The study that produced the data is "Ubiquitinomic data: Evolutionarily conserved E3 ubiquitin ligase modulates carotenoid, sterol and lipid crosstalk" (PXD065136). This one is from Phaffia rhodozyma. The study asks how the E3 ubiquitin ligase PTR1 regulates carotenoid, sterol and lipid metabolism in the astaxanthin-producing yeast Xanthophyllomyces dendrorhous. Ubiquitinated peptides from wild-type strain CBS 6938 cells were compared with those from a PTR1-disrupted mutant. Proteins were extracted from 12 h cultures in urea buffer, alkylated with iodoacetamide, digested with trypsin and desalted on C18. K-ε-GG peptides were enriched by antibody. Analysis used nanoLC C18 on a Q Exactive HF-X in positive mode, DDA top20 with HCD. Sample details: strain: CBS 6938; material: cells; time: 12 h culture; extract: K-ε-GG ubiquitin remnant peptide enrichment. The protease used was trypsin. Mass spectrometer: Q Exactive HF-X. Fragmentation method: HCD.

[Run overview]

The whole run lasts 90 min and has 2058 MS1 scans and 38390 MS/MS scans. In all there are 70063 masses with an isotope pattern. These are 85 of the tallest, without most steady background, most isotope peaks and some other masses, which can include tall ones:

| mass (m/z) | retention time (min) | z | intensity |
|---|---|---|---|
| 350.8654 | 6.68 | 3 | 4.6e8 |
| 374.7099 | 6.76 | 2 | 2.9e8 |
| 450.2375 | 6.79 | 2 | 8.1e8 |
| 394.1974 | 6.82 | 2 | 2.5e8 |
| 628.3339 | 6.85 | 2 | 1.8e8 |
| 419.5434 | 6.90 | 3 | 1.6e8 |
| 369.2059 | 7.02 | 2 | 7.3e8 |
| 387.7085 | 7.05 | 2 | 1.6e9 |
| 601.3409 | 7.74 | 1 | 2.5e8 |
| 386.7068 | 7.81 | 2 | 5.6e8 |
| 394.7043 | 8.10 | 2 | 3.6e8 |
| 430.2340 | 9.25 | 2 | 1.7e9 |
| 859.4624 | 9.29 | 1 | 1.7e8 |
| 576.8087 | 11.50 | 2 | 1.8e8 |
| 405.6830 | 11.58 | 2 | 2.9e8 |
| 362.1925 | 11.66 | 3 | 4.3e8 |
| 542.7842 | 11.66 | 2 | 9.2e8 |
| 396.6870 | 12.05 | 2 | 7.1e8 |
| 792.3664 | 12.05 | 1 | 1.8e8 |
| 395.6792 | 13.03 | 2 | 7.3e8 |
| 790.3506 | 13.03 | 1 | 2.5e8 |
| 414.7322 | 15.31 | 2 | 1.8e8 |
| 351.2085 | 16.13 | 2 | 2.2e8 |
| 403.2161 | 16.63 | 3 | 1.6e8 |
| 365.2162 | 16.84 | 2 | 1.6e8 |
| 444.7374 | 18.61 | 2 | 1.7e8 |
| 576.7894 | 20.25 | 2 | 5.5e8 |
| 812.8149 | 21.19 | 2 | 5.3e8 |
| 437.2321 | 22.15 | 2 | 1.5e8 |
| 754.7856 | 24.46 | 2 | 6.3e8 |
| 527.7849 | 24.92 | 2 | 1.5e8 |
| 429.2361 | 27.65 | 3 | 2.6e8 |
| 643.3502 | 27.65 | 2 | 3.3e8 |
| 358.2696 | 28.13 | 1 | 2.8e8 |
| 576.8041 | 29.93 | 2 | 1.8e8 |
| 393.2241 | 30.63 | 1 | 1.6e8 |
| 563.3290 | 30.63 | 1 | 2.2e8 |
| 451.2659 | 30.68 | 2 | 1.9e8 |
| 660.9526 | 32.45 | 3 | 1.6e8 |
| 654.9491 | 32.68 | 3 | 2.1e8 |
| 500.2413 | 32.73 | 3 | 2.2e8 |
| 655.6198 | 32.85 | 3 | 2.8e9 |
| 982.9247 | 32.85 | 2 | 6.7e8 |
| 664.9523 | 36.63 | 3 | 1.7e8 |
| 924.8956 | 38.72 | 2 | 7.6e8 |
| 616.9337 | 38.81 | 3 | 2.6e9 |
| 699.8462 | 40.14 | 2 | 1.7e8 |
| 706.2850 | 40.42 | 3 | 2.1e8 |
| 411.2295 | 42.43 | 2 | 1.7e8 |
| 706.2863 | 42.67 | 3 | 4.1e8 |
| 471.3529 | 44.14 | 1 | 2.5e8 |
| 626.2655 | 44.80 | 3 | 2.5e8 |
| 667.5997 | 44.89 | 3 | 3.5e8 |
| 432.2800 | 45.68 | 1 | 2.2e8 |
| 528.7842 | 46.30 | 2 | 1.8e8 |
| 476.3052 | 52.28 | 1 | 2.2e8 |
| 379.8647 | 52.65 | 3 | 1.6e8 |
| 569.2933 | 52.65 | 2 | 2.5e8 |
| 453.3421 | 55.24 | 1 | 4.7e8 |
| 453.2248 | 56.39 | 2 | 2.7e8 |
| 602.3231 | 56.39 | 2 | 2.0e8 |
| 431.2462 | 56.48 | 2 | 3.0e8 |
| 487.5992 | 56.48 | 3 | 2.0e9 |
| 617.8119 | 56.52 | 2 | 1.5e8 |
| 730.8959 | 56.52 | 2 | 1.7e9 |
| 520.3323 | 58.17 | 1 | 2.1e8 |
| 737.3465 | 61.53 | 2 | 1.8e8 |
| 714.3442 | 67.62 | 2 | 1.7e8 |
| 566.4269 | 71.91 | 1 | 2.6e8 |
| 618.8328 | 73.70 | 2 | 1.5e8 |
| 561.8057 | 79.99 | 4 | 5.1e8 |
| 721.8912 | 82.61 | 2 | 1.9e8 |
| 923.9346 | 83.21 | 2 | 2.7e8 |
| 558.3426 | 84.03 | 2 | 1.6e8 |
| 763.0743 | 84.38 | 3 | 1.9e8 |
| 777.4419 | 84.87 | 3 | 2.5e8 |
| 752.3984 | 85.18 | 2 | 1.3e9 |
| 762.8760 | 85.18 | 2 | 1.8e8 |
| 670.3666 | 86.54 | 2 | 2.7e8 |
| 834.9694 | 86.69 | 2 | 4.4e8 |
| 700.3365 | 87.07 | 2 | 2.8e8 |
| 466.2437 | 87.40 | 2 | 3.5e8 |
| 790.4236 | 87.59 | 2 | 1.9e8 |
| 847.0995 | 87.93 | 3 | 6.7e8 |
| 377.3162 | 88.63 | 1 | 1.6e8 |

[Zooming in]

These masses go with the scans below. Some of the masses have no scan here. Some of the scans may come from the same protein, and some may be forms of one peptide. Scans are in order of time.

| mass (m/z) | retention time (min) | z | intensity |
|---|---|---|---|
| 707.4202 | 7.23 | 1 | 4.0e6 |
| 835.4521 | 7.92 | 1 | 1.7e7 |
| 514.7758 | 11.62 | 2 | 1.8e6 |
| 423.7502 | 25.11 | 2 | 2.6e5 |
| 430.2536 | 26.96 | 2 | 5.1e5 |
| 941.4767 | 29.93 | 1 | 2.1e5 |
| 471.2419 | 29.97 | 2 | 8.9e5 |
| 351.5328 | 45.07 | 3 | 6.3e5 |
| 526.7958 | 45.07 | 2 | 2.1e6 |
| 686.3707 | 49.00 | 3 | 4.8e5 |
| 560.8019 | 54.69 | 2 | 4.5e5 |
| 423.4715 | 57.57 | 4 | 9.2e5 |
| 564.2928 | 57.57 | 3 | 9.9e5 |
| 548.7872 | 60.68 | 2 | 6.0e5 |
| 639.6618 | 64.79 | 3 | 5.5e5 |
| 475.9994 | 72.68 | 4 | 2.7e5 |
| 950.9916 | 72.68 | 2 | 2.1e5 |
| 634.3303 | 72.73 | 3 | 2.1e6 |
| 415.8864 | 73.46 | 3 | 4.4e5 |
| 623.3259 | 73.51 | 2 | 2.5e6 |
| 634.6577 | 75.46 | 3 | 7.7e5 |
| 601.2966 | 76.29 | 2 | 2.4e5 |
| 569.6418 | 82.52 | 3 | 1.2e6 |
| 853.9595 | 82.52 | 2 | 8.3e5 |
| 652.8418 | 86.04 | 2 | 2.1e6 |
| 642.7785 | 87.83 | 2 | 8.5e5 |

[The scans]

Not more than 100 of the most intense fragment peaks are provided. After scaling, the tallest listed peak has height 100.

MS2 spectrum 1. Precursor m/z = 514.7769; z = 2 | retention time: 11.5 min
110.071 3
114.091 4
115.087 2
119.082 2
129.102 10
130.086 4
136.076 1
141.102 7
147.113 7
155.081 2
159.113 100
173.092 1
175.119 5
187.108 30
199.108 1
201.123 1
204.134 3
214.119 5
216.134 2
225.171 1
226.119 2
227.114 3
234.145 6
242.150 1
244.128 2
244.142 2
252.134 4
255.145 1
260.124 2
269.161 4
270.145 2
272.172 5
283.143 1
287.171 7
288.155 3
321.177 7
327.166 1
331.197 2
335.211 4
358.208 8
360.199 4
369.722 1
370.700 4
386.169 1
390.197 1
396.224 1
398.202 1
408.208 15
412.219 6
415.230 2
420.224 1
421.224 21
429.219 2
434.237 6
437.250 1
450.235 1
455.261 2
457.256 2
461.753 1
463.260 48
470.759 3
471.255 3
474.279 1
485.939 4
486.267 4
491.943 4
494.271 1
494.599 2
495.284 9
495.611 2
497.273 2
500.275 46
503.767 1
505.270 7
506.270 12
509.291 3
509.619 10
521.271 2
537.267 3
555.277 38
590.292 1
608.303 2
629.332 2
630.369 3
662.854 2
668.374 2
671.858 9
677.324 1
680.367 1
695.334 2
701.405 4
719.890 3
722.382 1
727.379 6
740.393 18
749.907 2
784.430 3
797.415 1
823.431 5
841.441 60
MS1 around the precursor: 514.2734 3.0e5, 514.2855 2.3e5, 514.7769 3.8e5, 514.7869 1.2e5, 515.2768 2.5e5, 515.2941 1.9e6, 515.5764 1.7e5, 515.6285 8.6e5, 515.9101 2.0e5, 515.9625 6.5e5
First choice: no reliable match

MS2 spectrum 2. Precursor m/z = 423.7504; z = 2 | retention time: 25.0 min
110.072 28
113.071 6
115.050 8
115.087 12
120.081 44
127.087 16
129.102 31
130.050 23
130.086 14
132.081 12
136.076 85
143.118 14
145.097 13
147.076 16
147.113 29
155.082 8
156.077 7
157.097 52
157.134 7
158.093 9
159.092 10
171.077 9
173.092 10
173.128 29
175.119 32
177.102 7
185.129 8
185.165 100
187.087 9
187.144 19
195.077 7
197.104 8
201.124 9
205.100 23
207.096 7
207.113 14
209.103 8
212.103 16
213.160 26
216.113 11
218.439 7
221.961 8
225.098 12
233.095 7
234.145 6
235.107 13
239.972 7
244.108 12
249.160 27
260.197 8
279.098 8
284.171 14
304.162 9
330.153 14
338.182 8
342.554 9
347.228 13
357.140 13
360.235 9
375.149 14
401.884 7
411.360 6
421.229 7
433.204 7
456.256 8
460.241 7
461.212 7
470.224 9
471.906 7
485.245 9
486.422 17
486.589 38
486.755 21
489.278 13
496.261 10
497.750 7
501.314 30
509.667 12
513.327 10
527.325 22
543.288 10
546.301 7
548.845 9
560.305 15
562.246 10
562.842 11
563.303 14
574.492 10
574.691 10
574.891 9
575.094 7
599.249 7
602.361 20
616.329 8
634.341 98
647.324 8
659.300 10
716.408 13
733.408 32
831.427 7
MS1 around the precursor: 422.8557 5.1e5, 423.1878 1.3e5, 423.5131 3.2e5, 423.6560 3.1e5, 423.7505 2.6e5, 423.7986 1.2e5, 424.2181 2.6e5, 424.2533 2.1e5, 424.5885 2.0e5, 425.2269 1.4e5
First choice: IVATDSIK
Match probability: 99%
Labelled peaks:
129.102: y1-H2O
130.086: y1-NH3
147.113: y1
185.165: a2
213.160: b2
260.197: y2
347.228: y3
375.149: internal ATDS
563.303: y5
616.329: y6-H2O
634.341: y6
733.408: y7

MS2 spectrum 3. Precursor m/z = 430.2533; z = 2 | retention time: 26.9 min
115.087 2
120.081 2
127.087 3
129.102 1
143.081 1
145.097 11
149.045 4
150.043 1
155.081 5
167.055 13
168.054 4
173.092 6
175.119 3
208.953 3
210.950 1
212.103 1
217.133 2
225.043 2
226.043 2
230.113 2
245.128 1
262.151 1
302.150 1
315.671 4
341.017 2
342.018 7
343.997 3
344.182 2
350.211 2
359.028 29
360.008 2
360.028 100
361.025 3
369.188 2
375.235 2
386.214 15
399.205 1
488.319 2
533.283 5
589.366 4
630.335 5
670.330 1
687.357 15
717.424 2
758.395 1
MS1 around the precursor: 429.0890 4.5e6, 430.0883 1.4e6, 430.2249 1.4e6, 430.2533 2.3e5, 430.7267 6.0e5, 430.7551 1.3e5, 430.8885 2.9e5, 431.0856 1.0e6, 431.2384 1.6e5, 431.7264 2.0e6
First choice: AAQTILSR
Match probability: 90%
Labelled peaks:
115.087: a2
143.081: b2
175.119: y1
262.151: y2
350.211: y6-H2O(2+)
375.235: y3
488.319: y4
589.366: y5
717.424: y6
Further peaks fit a co-eluting peptide: TAGPFPNR (2+, m/z 430.22): b2 173.092, b3 230.113, y3 386.214, y4 533.283, y5 630.335, y6 687.357, y7 758.395

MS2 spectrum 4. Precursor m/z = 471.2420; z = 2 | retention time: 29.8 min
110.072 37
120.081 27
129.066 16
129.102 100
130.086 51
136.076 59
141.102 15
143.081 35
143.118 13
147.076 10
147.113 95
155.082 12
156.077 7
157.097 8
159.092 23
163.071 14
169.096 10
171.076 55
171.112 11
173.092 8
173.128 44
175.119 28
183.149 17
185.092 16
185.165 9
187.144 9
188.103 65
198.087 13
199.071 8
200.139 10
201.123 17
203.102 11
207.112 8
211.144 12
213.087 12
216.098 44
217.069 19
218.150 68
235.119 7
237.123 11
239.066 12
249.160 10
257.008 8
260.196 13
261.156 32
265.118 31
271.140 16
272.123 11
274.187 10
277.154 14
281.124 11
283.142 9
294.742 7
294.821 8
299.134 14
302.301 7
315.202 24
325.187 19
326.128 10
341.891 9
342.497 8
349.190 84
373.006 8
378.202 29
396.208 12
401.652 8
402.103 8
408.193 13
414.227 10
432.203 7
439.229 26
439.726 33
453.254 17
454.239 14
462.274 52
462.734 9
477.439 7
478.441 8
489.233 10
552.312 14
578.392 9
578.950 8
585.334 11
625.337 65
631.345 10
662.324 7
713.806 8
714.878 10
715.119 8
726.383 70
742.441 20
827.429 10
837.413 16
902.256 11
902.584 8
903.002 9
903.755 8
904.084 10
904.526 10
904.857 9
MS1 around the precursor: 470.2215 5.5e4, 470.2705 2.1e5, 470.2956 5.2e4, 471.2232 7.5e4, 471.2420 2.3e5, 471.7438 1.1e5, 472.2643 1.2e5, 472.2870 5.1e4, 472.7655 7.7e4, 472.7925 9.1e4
First choice: NTTYIMAK
Match probability: 99%
Labelled peaks:
129.102: y1-H2O
130.086: y1-NH3
136.076: imm Y
147.113: y1
188.103: a2
198.087: b2-H2O
199.071: b2-NH3
200.139: y2-H2O
201.123: y2-NH3
216.098: b2
218.150: y2
299.134: b3-H2O
349.190: y3
378.202: internal TYI
408.193: internal YIM
462.274: y4
625.337: y5
726.383: y6
827.429: y7

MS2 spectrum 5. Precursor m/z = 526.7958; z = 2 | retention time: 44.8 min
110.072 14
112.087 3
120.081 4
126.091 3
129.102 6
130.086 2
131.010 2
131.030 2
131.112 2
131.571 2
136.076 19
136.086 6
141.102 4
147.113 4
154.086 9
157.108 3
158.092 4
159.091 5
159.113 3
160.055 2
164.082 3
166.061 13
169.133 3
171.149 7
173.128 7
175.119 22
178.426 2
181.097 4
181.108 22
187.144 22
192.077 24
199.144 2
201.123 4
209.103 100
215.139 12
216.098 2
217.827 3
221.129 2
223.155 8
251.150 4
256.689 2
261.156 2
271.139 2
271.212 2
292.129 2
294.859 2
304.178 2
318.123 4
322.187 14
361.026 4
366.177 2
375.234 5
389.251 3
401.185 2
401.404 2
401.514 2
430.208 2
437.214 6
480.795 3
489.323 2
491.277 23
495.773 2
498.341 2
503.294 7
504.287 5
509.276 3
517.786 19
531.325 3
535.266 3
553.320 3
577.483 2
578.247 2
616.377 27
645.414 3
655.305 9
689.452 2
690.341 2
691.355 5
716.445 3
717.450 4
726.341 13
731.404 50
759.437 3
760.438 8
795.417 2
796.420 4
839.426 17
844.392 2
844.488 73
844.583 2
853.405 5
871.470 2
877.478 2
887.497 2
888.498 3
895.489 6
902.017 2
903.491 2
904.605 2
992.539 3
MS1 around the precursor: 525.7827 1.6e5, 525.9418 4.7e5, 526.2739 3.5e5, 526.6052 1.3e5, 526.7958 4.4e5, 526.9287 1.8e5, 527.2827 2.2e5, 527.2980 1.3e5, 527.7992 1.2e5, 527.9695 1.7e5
First choice: AHIDIQSLR
Match probability: 99%
Labelled peaks:
110.072: imm H
112.087: imm R-NH3
157.108: y1-H2O
158.092: y1-NH3
173.128: internal SL-CO
175.119: y1
181.108: a2
201.123: internal SL
209.103: b2
216.098: internal QS
223.155: internal HI-CO
251.150: internal HI
304.178: b3-H2O
322.187: b3
366.177: internal HID
375.234: y3
437.214: b4
491.277: y8(2+)
503.294: y4
517.786: precursor-H2O(2+)
616.377: y5
731.404: y6
844.488: y7

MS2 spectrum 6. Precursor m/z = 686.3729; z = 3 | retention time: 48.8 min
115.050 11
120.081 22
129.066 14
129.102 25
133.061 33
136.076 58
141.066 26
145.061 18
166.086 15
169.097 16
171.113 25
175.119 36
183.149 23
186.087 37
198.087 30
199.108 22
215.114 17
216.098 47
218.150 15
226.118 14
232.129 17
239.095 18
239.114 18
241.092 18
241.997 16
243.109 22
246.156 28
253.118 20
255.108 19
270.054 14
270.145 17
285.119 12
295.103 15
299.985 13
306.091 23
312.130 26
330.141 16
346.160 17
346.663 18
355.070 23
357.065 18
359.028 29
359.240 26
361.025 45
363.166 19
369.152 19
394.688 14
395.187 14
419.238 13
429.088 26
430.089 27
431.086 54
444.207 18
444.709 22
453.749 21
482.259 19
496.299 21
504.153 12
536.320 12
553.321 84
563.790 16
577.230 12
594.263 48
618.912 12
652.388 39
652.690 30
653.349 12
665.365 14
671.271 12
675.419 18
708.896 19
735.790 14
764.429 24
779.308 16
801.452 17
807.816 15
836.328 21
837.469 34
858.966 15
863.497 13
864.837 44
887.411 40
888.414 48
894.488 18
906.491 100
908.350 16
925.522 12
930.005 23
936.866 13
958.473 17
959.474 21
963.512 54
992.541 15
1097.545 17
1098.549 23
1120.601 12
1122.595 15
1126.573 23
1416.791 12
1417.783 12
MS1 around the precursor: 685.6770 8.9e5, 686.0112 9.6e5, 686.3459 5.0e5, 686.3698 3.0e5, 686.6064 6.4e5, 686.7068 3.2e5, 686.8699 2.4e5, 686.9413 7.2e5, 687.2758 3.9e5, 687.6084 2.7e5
First choice: TPAADGKPAKQEVVEYVVR
Match probability: 99%
Labelled peaks:
136.076: imm Y
171.113: a2
175.119: y1
199.108: b2
270.145: b3
536.320: y4
652.690: y18(3+)
665.365: y5
708.896: y12(2+)
764.429: y6
801.452: y14(2+)
858.966: y15(2+)
863.497: y7
894.488: y16(2+)
930.005: y17(2+)
992.541: y8
1120.601: y9
1416.791: y12
1417.783: y12 isotope
Further peaks fit a co-eluting peptide: THSGPNPPVAPLPQEAEDAK (3+, m/z 685.68): y2 218.150, b2 239.114, b6 594.263, y8 887.411, b10 958.473, y10 1097.545

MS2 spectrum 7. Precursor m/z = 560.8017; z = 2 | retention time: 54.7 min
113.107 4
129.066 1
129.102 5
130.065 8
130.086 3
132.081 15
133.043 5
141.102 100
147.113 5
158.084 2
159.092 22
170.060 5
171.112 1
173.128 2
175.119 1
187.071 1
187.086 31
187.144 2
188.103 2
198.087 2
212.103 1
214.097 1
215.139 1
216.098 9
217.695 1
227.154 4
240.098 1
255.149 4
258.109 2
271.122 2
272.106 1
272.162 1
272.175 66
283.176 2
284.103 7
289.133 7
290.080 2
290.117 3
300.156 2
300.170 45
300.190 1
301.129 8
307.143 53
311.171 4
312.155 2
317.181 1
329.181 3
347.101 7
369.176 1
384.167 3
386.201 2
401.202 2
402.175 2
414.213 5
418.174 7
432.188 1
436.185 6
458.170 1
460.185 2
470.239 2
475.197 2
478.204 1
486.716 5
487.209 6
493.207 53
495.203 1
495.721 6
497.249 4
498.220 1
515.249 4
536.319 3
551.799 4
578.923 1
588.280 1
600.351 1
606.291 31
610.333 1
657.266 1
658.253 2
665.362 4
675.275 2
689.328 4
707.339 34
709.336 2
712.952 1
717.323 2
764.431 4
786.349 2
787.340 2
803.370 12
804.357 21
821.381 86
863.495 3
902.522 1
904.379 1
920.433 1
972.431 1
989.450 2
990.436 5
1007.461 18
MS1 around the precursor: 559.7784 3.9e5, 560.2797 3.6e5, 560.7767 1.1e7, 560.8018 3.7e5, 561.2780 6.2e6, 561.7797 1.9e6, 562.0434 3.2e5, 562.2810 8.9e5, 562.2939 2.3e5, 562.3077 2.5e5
Against scan 6, the neutral mass is about 936.51 Da lighter. Recurring here: scan 6's y1, y4, y5, y6 and y7.
First choice: QEVVEYVVR
Match probability: 90%
Labelled peaks:
175.119: y1
240.098: b2-H2O
258.109: b2
329.181: a3
536.319: y4
551.799: precursor-H2O(2+)
665.362: y5
764.431: y6
863.495: y7
Further peaks fit a co-eluting peptide: LWNTLGEC[Carbamidomethyl]K (2+, m/z 560.78): y1 147.113, b2 300.170, y2 307.143, b3 414.213, y3 436.185, y4 493.207, y5 606.291, y6 707.339, y7 821.381, y8 1007.461

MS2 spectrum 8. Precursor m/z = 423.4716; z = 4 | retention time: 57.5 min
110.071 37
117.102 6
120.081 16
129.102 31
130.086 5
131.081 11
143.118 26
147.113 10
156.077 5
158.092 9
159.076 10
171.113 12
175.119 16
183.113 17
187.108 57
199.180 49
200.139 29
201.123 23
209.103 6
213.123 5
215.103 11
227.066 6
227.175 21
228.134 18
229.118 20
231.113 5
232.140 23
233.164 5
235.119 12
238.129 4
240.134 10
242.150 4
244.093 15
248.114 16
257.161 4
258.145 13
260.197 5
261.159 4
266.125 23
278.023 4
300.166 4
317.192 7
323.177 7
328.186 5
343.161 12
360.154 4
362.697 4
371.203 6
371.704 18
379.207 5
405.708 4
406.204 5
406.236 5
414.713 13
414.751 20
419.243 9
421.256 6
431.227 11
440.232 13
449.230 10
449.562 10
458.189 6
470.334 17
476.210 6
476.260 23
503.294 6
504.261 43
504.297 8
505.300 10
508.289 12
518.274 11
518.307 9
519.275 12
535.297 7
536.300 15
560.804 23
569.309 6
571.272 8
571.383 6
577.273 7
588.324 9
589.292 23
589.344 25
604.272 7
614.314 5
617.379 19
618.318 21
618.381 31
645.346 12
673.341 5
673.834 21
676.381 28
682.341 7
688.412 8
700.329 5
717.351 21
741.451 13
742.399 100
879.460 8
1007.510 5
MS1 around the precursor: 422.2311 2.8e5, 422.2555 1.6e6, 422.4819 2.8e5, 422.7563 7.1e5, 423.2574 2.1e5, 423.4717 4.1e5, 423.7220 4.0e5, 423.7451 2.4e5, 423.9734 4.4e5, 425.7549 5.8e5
First choice: IDVQDIGAHPHSFVR
Match probability: 99%
Labelled peaks:
110.071: imm H
120.081: imm F
158.092: y1-NH3
175.119: y1
201.123: a2
229.118: b2
242.150: internal IGA
257.161: y2-NH3
266.125: internal GAH
323.177: y5(2+)
328.186: b3
343.161: internal DVQ
362.697: y6-H2O(2+)
371.704: y6(2+)
379.207: internal IGAH
421.256: y3
431.227: y7-H2O(2+)
440.232: y7(2+)
458.189: internal DVQD
504.261: y9(2+)
508.289: y4
560.804: y10(2+)
571.272: b5
618.318: y11(2+)
645.346: y5
673.341: y12-H2O(2+)
673.834: y12-NH3(2+)
682.341: y12(2+)
742.399: y6
879.460: y7
1007.510: y9
Further peaks fit a co-eluting peptide: GLSAVMLR (2+, m/z 423.75): b2 171.113, b3 258.145, y3 419.243, y5 589.344, y6 676.381

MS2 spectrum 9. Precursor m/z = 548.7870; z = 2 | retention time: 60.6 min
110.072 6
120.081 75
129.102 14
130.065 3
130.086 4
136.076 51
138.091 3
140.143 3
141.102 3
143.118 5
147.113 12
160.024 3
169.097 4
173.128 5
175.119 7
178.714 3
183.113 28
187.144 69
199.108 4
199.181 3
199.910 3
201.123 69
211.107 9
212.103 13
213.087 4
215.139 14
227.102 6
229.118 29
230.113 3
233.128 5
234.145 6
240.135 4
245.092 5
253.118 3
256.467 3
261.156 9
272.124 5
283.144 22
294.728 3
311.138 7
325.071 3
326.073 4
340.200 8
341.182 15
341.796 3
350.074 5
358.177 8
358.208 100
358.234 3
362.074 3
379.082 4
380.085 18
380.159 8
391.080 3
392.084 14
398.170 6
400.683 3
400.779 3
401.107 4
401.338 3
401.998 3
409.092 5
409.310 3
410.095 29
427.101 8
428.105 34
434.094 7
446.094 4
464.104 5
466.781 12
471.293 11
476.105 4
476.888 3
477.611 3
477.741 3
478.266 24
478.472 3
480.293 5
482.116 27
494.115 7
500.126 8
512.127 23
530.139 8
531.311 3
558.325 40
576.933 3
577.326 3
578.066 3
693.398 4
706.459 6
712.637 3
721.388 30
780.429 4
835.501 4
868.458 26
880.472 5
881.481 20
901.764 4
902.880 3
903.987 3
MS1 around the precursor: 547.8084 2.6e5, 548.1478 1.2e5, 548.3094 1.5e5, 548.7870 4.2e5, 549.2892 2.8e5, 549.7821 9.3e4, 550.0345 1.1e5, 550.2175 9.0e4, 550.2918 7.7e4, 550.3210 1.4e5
First choice: EVFYSLPNK
Match probability: 99%
Labelled peaks:
120.081: imm F
129.102: y1-H2O
130.086: y1-NH3
136.076: imm Y
147.113: y1
201.123: a2
211.107: b2-H2O
212.103: internal PN
229.118: b2
261.156: y2
283.144: internal FY-CO
311.138: internal FY
340.200: y3-H2O
341.182: y3-NH3
358.177: b3-H2O
358.208: y3
380.159: internal FYS-H2O
398.170: internal FYS
471.293: y4
558.325: y5
721.388: y6
868.458: y7

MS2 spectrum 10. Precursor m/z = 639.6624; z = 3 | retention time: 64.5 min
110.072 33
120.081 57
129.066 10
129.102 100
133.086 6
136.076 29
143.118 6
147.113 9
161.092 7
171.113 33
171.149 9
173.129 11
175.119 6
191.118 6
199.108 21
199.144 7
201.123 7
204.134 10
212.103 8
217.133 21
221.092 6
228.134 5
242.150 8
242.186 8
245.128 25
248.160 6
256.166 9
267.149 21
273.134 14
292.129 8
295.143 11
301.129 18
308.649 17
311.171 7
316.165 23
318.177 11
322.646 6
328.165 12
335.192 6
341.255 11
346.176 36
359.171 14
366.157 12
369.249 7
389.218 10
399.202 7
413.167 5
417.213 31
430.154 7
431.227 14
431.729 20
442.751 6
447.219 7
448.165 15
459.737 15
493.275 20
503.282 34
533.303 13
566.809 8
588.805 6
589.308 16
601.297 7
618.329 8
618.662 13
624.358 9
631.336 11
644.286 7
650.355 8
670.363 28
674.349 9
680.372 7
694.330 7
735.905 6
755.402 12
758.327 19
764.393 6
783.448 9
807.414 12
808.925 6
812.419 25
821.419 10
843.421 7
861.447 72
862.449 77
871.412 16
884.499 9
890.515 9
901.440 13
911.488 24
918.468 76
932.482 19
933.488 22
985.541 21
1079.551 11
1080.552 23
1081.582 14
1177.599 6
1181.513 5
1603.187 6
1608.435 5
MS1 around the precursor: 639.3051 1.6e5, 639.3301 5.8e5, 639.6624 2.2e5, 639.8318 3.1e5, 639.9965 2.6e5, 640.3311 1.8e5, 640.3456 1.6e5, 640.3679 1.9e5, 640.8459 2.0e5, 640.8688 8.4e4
First choice: HYM[Oxidation]PVNLKPFNLENGK
Match probability: 99%
Labelled peaks:
110.072: imm H
120.081: imm F
129.102: y1-H2O
136.076: imm Y
147.113: y1
204.134: y2
273.134: a2
301.129: b2
311.171: internal PVN
318.177: y3
322.646: b5(2+)
359.171: internal PFN
430.154: b3-H2O
447.219: y4
448.165: b3
459.737: y8(2+)
601.297: internal PFNLE
618.329: precursor-CH4SO(3+)
618.662: precursor-CH4SO(3+) isotope
644.286: b5
674.349: y6
694.330: b6-CH4SO
758.327: b6
807.414: b7-CH4SO
808.925: y14(2+)
821.419: y7
843.421: a7
871.412: b7
901.440: y8-NH3
918.468: y8
Further peaks fit a co-eluting peptide: TPFAPNFPASTK (2+, m/z 639.33): b2 199.108, y2 248.160, y3 335.192, b3 346.176, b4 417.213, y5 503.282, y6 650.355, y7 764.393, y8 861.447, y9 932.482, y10 1079.551

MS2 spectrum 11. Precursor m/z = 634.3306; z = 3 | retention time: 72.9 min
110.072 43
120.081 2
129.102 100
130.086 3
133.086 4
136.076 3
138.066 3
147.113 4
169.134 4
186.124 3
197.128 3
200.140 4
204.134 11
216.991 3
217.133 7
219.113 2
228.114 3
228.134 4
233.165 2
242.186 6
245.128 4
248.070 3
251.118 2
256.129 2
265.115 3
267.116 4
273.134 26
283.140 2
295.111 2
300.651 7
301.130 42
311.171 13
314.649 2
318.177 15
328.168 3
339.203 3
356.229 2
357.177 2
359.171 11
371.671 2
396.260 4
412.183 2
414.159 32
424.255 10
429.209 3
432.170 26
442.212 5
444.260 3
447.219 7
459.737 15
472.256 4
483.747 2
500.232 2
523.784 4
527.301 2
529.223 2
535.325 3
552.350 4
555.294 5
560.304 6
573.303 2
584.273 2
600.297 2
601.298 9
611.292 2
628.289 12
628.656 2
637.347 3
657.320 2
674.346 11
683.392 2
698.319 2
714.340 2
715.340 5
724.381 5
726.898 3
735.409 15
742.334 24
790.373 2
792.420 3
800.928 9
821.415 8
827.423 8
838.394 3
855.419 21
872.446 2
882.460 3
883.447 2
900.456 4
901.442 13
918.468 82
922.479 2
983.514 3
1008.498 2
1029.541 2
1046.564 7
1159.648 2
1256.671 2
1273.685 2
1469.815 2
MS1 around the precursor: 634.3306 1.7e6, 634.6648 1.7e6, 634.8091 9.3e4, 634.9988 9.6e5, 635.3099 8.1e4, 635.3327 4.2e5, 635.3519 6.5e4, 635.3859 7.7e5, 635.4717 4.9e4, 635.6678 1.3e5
Relative to scan 10, the neutral mass is about 16.00 Da lighter. Recurring here: scan 10's y1, y2, y3, y4, y6, y7, y8 and y8(2+). Shifted by that mass, divided by the ion's charge: that scan's b3 to 432.170, b5 to 628.289, b5(2+) to 314.649, b6 to 742.334, b7 to 855.419.
First choice: HYMPVNLKPFNLENGK
Match probability: 99%
Labelled peaks:
110.072: imm H
120.081: imm F
129.102: y1-H2O
130.086: y1-NH3
136.076: imm Y
147.113: y1
169.134: internal PV-CO
186.124: y2-H2O
197.128: internal PV
200.140: internal NL-CO
204.134: y2
217.133: internal PF-CO
228.134: internal NL
242.186: internal LK
245.128: internal PF
265.115: b4(2+)
267.116: internal YM-CO
273.134: a2
295.111: internal YM
301.130: b2
311.171: internal PVN
314.649: b5(2+)
318.177: y3
328.168: internal MPV
356.229: internal NLK
357.177: internal NLE
359.171: internal PFN
371.671: b6(2+)
414.159: b3-H2O
424.255: internal PVNL
429.209: y4-H2O
432.170: b3
442.212: internal MPVN
447.219: y4
459.737: y8(2+)
472.256: internal PFNL
483.747: b8-NH3(2+)
523.784: y9(2+)
529.223: b4
552.350: internal PVNLK
560.304: y5
600.297: a5
601.298: internal PFNLE
628.289: b5
628.656: precursor-NH3(3+)
637.347: y11(2+)
657.320: y6-NH3
674.346: y6
714.340: a6
715.340: internal PFNLEN
726.898: y13-NH3(2+)
735.409: y13(2+)
742.334: b6
800.928: y14(2+)
821.415: y7
827.423: a7
838.394: b7-NH3
855.419: b7
882.460: y15(2+)
900.456: y8-H2O
901.442: y8-NH3
918.468: y8
983.514: b8
1029.541: y9-NH3
1046.564: y9
1159.648: y10
1256.671: y11-NH3
1273.685: y11
1469.815: y13

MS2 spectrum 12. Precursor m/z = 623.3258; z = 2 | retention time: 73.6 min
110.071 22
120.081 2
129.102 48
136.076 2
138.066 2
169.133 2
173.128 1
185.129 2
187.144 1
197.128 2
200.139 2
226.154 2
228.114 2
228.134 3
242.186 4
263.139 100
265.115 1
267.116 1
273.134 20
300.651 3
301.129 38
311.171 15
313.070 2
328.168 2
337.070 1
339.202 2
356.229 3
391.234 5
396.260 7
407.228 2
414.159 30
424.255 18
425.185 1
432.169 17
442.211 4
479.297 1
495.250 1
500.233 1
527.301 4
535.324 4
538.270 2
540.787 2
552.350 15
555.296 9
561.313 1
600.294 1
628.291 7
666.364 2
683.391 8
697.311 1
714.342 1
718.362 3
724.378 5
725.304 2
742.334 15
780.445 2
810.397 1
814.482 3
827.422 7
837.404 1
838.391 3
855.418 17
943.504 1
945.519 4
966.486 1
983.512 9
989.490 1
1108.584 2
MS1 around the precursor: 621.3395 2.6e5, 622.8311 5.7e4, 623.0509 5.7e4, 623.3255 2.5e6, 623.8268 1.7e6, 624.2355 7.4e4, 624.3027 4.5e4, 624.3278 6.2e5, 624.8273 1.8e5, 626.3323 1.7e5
Compared with scan 11, this peptide measures about 655.33 Da lighter. The peaks in common include that scan's b2, b3, b5, b6, b7 and b8. Moved by the same mass: scan 11's y8 to 263.139 (y2 here), y9 to 391.234 (y3 here), y13 to 814.482 (y7 here).
First choice: HYMPVNLKPF
Match probability: 99%
Labelled peaks:
110.071: imm H
120.081: imm F
136.076: imm Y
169.133: internal PV-CO
197.128: internal PV
200.139: internal NL-CO
226.154: internal KP
228.134: internal NL
242.186: internal LK
263.139: y2
273.134: a2
301.129: b2
311.171: internal PVN
328.168: internal MPV
356.229: internal NLK
391.234: y3
414.159: b3-H2O
424.255: internal PVNL
432.169: b3
442.211: internal MPVN
540.787: b9(2+)
552.350: internal PVNLK
600.294: a5
628.291: b5
714.342: a6
725.304: b6-NH3
742.334: b6
814.482: y7
827.422: a7
837.404: b7-H2O
838.391: b7-NH3
855.418: b7
945.519: y8
966.486: b8-NH3
983.512: b8
1108.584: y9

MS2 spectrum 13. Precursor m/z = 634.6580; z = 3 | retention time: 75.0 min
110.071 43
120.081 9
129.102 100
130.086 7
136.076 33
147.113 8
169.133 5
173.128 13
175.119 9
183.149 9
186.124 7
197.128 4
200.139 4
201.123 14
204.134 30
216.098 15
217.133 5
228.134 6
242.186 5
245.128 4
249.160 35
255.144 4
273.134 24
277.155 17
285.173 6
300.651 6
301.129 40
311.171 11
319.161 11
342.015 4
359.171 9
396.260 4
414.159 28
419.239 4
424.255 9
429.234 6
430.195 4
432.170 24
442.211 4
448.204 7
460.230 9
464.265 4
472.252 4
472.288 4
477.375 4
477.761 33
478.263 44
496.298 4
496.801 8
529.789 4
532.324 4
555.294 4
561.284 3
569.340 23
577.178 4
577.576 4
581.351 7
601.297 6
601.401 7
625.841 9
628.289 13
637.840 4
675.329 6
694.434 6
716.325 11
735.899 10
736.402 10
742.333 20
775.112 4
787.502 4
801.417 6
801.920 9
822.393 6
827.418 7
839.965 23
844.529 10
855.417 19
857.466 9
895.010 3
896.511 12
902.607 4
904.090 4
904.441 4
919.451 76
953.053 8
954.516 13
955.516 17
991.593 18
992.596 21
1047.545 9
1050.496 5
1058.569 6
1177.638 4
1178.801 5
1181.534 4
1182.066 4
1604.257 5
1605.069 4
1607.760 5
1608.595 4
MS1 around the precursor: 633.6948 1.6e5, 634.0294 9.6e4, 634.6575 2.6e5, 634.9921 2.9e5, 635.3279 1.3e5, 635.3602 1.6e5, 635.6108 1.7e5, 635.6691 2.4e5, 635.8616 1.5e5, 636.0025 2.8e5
Relative to scan 11, this peptide measures about 0.98 Da heavier. Recurring here: that scan's b2, b3, b5, b6, b7, y1 and y2. Shifted by that mass: scan 11's y3 to 319.161, y4 to 448.204, y5 to 561.284, y6 to 675.329, y7 to 822.393.
First choice: HYMPVNLKPFNLEN[Deamidated]GK
Match probability: 99%
Labelled peaks:
110.071: imm H
120.081: imm F
129.102: y1-H2O
130.086: y1-NH3
136.076: imm Y
147.113: y1
186.124: y2-H2O
204.134: y2
273.134: a2
301.129: b2
311.171: internal PVN
319.161: y3
359.171: internal PFN
414.159: b3-H2O
424.255: internal PVNL
430.195: y4-H2O
432.170: b3
442.211: internal MPVN
448.204: y4
460.230: y8(2+)
472.252: internal PFNL
561.284: y5
601.297: internal PFNLE
628.289: b5
637.840: y11(2+)
675.329: y6
716.325: internal PFNLEN[Deamidated]
735.899: y13(2+)
736.402: y13(2+) isotope
742.333: b6
801.417: y14(2+)
801.920: y14(2+) isotope
822.393: y7
827.418: a7
855.417: b7
919.451: y8
1047.545: y9

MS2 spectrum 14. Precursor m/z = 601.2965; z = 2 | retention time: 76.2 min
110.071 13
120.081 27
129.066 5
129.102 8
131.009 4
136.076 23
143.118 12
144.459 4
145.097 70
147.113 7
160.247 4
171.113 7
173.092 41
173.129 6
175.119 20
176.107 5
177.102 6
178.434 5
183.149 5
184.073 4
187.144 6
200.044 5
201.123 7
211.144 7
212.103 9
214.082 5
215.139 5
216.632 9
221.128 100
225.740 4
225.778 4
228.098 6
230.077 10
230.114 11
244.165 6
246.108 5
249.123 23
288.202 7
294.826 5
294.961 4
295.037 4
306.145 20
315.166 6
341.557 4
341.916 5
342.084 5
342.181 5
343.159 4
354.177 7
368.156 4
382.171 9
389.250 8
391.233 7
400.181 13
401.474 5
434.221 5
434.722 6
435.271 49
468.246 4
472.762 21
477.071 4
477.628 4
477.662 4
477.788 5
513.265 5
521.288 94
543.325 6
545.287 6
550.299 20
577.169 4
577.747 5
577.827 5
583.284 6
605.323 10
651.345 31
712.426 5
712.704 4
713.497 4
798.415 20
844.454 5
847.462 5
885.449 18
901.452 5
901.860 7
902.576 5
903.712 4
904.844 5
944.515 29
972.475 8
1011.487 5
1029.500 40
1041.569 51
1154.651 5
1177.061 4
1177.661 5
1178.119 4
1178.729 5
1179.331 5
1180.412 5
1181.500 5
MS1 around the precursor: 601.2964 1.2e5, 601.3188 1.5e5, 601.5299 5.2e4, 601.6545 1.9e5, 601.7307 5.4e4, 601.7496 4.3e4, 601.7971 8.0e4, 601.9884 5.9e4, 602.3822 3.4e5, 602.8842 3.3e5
First choice: TAGSSFTN[Deamidated]FLR
Match probability: 99%
Labelled peaks:
120.081: imm F
145.097: a2
173.092: b2
175.119: y1
212.103: b3-H2O
230.114: b3
288.202: y2
434.221: y7-H2O(2+)
435.271: y3
550.299: y4
651.345: y5
798.415: y6
885.449: y7
972.475: y8
1011.487: y9-H2O
1029.500: y9

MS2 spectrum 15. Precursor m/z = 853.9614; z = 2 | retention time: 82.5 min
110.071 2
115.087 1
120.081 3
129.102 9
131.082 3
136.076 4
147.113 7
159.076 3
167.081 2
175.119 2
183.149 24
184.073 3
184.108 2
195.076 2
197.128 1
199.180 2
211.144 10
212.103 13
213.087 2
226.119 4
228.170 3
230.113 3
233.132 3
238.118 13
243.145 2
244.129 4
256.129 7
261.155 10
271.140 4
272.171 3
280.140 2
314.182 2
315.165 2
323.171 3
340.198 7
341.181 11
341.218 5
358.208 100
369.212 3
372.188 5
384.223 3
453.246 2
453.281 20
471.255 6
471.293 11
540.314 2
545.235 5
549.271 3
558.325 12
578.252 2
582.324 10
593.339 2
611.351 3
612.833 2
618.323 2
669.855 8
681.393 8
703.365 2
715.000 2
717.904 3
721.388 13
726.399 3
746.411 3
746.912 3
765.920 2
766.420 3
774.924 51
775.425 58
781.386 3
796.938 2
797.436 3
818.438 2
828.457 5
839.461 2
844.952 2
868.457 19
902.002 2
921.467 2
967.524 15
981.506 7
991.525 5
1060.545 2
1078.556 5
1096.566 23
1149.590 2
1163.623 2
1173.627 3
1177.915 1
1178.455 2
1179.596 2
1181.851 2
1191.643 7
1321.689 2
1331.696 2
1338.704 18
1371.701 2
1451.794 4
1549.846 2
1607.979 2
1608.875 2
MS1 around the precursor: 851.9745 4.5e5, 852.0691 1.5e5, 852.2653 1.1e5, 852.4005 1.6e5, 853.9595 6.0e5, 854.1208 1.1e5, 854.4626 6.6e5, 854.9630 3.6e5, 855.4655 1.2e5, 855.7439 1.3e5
Relative to scan 9, the neutral mass is about 610.35 Da heavier. The peaks in common include scan 9's y1, y2, y3, y4, y5, y6 and y7. Shifted by that mass: scan 9's b2 to 839.461 (b7 here).
First choice: ASPIK[GG]EVFYSLPNK
Match probability: 99%
Labelled peaks:
120.081: imm F
129.102: y1-H2O
131.082: a2
136.076: imm Y
147.113: y1
159.076: b2
183.149: internal PI-CO
184.108: internal PN-CO
211.144: internal PI
212.103: internal PN
238.118: b3-H2O
243.145: y2-H2O
244.129: y2-NH3
256.129: b3
261.155: y2
340.198: y3-H2O
341.181: y3-NH3
341.218: a4
358.208: y3
369.212: b4
372.188: internal K[GG]E
453.246: internal K[GG]EV-H2O
453.281: y4-H2O
471.255: internal K[GG]EV
471.293: y4
540.314: y5-H2O
558.325: y5
582.324: internal PIK[GG]E
593.339: b5-H2O
611.351: b5
618.323: internal K[GG]EVF
669.855: y10(2+)
681.393: internal PIK[GG]EV
721.388: y6
726.399: y11(2+)
765.920: y12-H2O(2+)
766.420: y12-H2O(2+) isotope
774.924: y12(2+)
775.425: y12(2+) isotope
818.438: y13(2+)
828.457: internal PIK[GG]EVF
839.461: b7
844.952: precursor-H2O(2+)
868.457: y7
967.524: y8
1078.556: y9-H2O
1096.566: y9
1149.590: b9
1321.689: y10-NH3
1331.696: b11-H2O
1338.704: y10
1451.794: y11

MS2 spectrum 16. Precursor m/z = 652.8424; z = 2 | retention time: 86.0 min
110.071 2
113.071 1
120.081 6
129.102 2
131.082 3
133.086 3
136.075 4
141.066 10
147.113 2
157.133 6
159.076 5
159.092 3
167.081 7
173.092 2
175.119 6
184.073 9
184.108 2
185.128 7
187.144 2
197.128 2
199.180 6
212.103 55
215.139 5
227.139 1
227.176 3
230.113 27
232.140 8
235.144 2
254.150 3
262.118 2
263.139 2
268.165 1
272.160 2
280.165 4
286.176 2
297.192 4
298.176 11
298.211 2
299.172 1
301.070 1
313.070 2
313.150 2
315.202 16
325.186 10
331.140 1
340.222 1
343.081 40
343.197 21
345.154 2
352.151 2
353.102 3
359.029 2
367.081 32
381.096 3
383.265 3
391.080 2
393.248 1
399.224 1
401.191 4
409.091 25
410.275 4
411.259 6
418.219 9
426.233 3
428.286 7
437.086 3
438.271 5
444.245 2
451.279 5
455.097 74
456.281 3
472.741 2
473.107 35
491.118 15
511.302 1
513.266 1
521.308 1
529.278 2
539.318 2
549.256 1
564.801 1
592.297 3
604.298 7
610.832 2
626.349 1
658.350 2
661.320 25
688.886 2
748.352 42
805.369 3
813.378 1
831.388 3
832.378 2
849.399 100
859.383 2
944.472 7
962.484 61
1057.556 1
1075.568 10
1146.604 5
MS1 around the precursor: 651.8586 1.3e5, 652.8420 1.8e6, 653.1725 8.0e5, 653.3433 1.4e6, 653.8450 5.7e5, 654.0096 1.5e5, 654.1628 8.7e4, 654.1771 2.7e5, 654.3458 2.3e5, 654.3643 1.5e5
First choice: GTALLTSGWWGR
Match probability: 99%
Labelled peaks:
131.082: a2
141.066: b2-H2O
157.133: internal AL-CO
159.076: b2
159.092: imm W
173.092: internal TA
175.119: y1
185.128: internal AL
187.144: internal LT-CO
197.128: internal LT-H2O
199.180: internal LL-CO
212.103: b3-H2O
215.139: internal LT
227.176: internal LL
230.113: b3
232.140: y2
268.165: internal TAL-H2O
286.176: internal TAL
298.211: internal ALL
315.202: a4
325.186: b4-H2O
331.140: internal SGW
343.197: b4
401.191: y3-NH3
418.219: y3
428.286: a5
438.271: b5-H2O
456.281: b5
472.741: y8-H2O(2+)
529.278: y9-H2O(2+)
539.318: b6-H2O
564.801: y10-H2O(2+)
604.298: y4
626.349: b7-H2O
661.320: y5
748.352: y6
831.388: y7-H2O
832.378: y7-NH3
849.399: y7
944.472: y8-H2O
962.484: y8
1057.556: y9-H2O
1075.568: y9
1146.604: y10

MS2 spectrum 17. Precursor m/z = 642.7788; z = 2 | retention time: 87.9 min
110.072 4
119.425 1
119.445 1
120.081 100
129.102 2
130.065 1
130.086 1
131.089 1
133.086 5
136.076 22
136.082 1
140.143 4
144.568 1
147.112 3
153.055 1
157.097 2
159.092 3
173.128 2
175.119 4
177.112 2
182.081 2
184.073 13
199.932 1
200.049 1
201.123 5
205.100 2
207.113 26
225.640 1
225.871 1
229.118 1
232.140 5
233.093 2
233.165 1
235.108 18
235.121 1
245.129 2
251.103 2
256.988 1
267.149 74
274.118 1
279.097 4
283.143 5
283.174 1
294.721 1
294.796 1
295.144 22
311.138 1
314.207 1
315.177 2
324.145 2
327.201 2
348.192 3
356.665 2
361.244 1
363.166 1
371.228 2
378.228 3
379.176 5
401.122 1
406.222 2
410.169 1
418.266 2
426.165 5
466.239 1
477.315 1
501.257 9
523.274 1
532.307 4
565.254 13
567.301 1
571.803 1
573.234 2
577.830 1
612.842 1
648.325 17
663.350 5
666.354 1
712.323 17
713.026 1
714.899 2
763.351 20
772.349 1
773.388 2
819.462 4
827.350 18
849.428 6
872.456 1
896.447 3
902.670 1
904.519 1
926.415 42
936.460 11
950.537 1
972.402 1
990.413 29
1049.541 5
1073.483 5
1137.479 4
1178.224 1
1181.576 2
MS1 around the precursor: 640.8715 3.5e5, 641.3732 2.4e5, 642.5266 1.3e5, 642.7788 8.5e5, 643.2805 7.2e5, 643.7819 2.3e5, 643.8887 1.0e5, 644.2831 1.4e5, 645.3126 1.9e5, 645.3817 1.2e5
First choice: FFYDFWM[Oxidation]GR
Match probability: 99%
Labelled peaks:
120.081: imm F
136.076: imm Y
159.092: imm W
175.119: y1
232.140: y2
251.103: internal YD-CO
267.149: a2
279.097: internal YD
283.143: internal FY-CO
295.144: b2
311.138: internal FY
315.177: y3-CH4SO
356.665: y5(2+)
379.176: y3
426.165: internal FYD
501.257: y4-CH4SO
565.254: y4
573.234: b4
648.325: y5-CH4SO
712.323: y5
763.351: y6-CH4SO
827.350: y6
926.415: y7-CH4SO
972.402: y7-H2O
990.413: y7
1073.483: y8-CH4SO
1137.479: y8
Further peaks fit a co-eluting peptide: SFLSWMNGTIK (2+, m/z 642.33): y1 147.112, b2 235.108, b3 348.192, y3 361.244, y4 418.266, y5 532.307, y6 663.350, y7 849.428, y8 936.460, y9 1049.541

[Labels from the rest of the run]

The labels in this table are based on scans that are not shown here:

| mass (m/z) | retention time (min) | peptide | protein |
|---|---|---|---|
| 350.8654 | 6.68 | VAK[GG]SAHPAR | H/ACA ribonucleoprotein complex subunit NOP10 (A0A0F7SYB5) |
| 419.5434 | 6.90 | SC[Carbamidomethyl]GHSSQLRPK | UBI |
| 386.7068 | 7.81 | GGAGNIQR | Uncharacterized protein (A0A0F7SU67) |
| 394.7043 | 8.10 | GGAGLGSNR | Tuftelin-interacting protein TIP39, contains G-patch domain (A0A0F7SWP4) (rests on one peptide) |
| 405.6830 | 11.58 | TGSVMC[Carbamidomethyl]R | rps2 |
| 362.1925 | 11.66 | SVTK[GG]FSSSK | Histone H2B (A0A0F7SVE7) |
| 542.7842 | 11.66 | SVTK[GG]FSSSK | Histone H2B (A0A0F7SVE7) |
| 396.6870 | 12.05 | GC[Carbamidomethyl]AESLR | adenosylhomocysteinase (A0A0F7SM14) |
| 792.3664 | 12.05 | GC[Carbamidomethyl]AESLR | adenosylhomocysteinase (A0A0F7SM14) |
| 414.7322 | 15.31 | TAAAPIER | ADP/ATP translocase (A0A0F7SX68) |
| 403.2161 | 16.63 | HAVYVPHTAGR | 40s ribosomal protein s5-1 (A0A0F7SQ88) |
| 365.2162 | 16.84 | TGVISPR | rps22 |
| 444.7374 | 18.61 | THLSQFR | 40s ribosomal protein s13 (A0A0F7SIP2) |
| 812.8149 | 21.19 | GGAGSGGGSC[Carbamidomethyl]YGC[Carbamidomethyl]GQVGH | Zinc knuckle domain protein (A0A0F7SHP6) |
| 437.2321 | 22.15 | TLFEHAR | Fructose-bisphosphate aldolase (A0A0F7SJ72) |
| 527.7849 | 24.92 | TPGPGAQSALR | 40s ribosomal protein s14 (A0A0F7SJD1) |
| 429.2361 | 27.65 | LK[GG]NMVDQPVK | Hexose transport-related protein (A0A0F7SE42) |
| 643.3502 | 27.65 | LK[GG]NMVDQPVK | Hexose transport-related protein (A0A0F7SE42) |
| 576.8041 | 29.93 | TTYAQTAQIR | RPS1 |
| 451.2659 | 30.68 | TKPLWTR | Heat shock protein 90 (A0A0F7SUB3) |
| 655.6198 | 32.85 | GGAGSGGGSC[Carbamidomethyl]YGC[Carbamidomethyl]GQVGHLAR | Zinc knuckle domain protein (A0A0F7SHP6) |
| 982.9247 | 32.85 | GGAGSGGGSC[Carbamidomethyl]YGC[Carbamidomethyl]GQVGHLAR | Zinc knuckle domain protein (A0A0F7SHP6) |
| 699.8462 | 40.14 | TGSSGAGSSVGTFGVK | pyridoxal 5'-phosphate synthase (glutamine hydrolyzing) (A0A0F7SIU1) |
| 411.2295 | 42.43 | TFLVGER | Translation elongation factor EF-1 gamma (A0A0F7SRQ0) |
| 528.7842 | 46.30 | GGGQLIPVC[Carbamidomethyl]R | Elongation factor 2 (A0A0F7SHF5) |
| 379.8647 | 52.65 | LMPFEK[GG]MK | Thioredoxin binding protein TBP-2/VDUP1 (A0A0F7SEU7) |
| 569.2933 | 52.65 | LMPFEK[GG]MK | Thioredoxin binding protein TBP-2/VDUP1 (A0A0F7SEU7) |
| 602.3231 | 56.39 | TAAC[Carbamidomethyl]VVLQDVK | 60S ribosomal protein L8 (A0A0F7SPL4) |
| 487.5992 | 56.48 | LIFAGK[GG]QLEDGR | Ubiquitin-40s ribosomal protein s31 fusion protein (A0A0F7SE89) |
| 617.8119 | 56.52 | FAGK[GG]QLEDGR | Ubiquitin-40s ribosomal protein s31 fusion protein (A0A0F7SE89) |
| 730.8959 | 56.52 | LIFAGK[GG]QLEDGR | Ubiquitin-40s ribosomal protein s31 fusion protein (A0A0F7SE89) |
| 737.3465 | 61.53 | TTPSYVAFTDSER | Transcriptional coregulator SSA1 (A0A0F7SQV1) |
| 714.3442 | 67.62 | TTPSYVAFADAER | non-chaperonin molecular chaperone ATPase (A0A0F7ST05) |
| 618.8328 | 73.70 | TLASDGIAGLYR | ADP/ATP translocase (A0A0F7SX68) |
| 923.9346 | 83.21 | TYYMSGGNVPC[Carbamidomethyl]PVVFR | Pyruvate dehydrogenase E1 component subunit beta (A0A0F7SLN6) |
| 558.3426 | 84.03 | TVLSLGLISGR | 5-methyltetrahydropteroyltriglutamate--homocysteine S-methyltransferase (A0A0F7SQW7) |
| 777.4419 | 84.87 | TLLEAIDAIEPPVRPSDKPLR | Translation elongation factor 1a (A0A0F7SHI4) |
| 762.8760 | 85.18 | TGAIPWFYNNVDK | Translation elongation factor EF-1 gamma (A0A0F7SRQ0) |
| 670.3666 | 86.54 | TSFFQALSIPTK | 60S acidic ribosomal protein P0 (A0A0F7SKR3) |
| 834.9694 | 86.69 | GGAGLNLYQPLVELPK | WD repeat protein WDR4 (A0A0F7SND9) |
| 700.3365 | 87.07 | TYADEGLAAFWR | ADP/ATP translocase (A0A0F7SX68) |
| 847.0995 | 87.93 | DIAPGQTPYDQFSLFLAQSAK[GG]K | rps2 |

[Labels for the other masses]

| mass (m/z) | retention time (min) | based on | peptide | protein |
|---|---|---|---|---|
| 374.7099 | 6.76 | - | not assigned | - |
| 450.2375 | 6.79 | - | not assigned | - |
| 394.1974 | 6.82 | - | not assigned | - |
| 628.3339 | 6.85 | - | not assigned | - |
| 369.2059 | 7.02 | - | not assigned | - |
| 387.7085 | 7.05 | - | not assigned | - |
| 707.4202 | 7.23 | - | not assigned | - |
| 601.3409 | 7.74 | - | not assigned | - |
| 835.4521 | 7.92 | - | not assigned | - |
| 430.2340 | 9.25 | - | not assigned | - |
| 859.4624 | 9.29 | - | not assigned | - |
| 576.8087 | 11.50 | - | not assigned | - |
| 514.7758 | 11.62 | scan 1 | not assigned | - |
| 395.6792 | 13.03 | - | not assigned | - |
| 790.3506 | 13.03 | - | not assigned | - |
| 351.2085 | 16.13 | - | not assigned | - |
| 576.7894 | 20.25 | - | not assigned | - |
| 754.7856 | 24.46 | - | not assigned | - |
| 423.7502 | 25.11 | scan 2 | IVATDSIK | Uricase (A0A0F7SNW7) |
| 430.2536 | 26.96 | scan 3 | AAQTILSR | Uricase (A0A0F7SNW7) |
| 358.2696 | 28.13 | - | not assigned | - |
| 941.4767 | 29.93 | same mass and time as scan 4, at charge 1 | NTTYIMAK | Uricase (A0A0F7SNW7) |
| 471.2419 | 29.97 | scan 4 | NTTYIMAK | Uricase (A0A0F7SNW7) |
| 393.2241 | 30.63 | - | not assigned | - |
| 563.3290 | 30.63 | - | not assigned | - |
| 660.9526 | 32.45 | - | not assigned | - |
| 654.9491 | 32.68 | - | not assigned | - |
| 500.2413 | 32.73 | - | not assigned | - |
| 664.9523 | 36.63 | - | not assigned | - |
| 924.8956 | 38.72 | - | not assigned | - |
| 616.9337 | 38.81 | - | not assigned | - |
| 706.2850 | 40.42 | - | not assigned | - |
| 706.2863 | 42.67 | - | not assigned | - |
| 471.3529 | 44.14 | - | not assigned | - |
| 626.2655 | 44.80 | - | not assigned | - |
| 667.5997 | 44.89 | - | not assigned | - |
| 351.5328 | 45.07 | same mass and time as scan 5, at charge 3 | AHIDIQSLR | Uricase (A0A0F7SNW7) |
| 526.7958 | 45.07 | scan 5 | AHIDIQSLR | Uricase (A0A0F7SNW7) |
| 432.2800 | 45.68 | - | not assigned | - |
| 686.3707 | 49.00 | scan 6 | TPAADGKPAKQEVVEYVVR | Uricase (A0A0F7SNW7) |
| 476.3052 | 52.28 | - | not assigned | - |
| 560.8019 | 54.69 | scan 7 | QEVVEYVVR | Uricase (A0A0F7SNW7) |
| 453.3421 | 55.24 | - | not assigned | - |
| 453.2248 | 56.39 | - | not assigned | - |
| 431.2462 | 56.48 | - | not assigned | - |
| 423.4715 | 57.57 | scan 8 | IDVQDIGAHPHSFVR | Uricase (A0A0F7SNW7) |
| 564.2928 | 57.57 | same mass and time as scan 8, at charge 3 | IDVQDIGAHPHSFVR | Uricase (A0A0F7SNW7) |
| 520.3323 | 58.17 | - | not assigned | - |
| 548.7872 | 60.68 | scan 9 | EVFYSLPNK | Uricase (A0A0F7SNW7) |
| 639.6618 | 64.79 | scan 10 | HYM[Oxidation]PVNLKPFNLENGK | Uricase (A0A0F7SNW7) |
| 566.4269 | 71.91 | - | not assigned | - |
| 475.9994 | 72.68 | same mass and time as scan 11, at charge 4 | HYMPVNLKPFNLENGK | Uricase (A0A0F7SNW7) |
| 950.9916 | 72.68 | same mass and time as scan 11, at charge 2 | HYMPVNLKPFNLENGK | Uricase (A0A0F7SNW7) |
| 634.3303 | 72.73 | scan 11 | HYMPVNLKPFNLENGK | Uricase (A0A0F7SNW7) |
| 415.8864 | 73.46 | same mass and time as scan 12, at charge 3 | HYMPVNLKPF | Uricase (A0A0F7SNW7) |
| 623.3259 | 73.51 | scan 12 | HYMPVNLKPF | Uricase (A0A0F7SNW7) |
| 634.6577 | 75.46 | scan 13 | HYMPVNLKPFNLEN[Deamidated]GK | Uricase (A0A0F7SNW7) |
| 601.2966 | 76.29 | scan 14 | TAGSSFTN[Deamidated]FLR | Uricase (A0A0F7SNW7) |
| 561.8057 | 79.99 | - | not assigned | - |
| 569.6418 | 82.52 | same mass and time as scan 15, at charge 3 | ASPIK[GG]EVFYSLPNK | Uricase (A0A0F7SNW7) |
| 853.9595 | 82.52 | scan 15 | ASPIK[GG]EVFYSLPNK | Uricase (A0A0F7SNW7) |
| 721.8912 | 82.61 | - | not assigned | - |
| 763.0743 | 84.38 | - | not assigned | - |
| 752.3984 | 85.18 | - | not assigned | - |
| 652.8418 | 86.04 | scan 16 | GTALLTSGWWGR | Delta(14)-sterol reductase ERG24 (A0A0F7SXJ7) |
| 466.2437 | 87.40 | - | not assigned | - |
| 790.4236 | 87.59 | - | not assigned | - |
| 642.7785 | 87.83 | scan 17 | FFYDFWM[Oxidation]GR | Delta(14)-sterol reductase ERG24 (A0A0F7SXJ7) |
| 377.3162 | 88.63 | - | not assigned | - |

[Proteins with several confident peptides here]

- Scans 2, 3, 4, 5, 6, 7, 8, 9, 10, 11, 12, 13, 14 and 15: 12 peptides of Uricase (A0A0F7SNW7, Phaffia rhodozyma). These scans cover residues 29-47, 66-81, 110-118, 122-136, 172-182 and 258-295 of its 321 residues.
- Scans 16 and 17: 2 peptides of Delta(14)-sterol reductase ERG24 (A0A0F7SXJ7, Phaffia rhodozyma). These scans cover residues 188-196 and 350-361 of its 441 residues.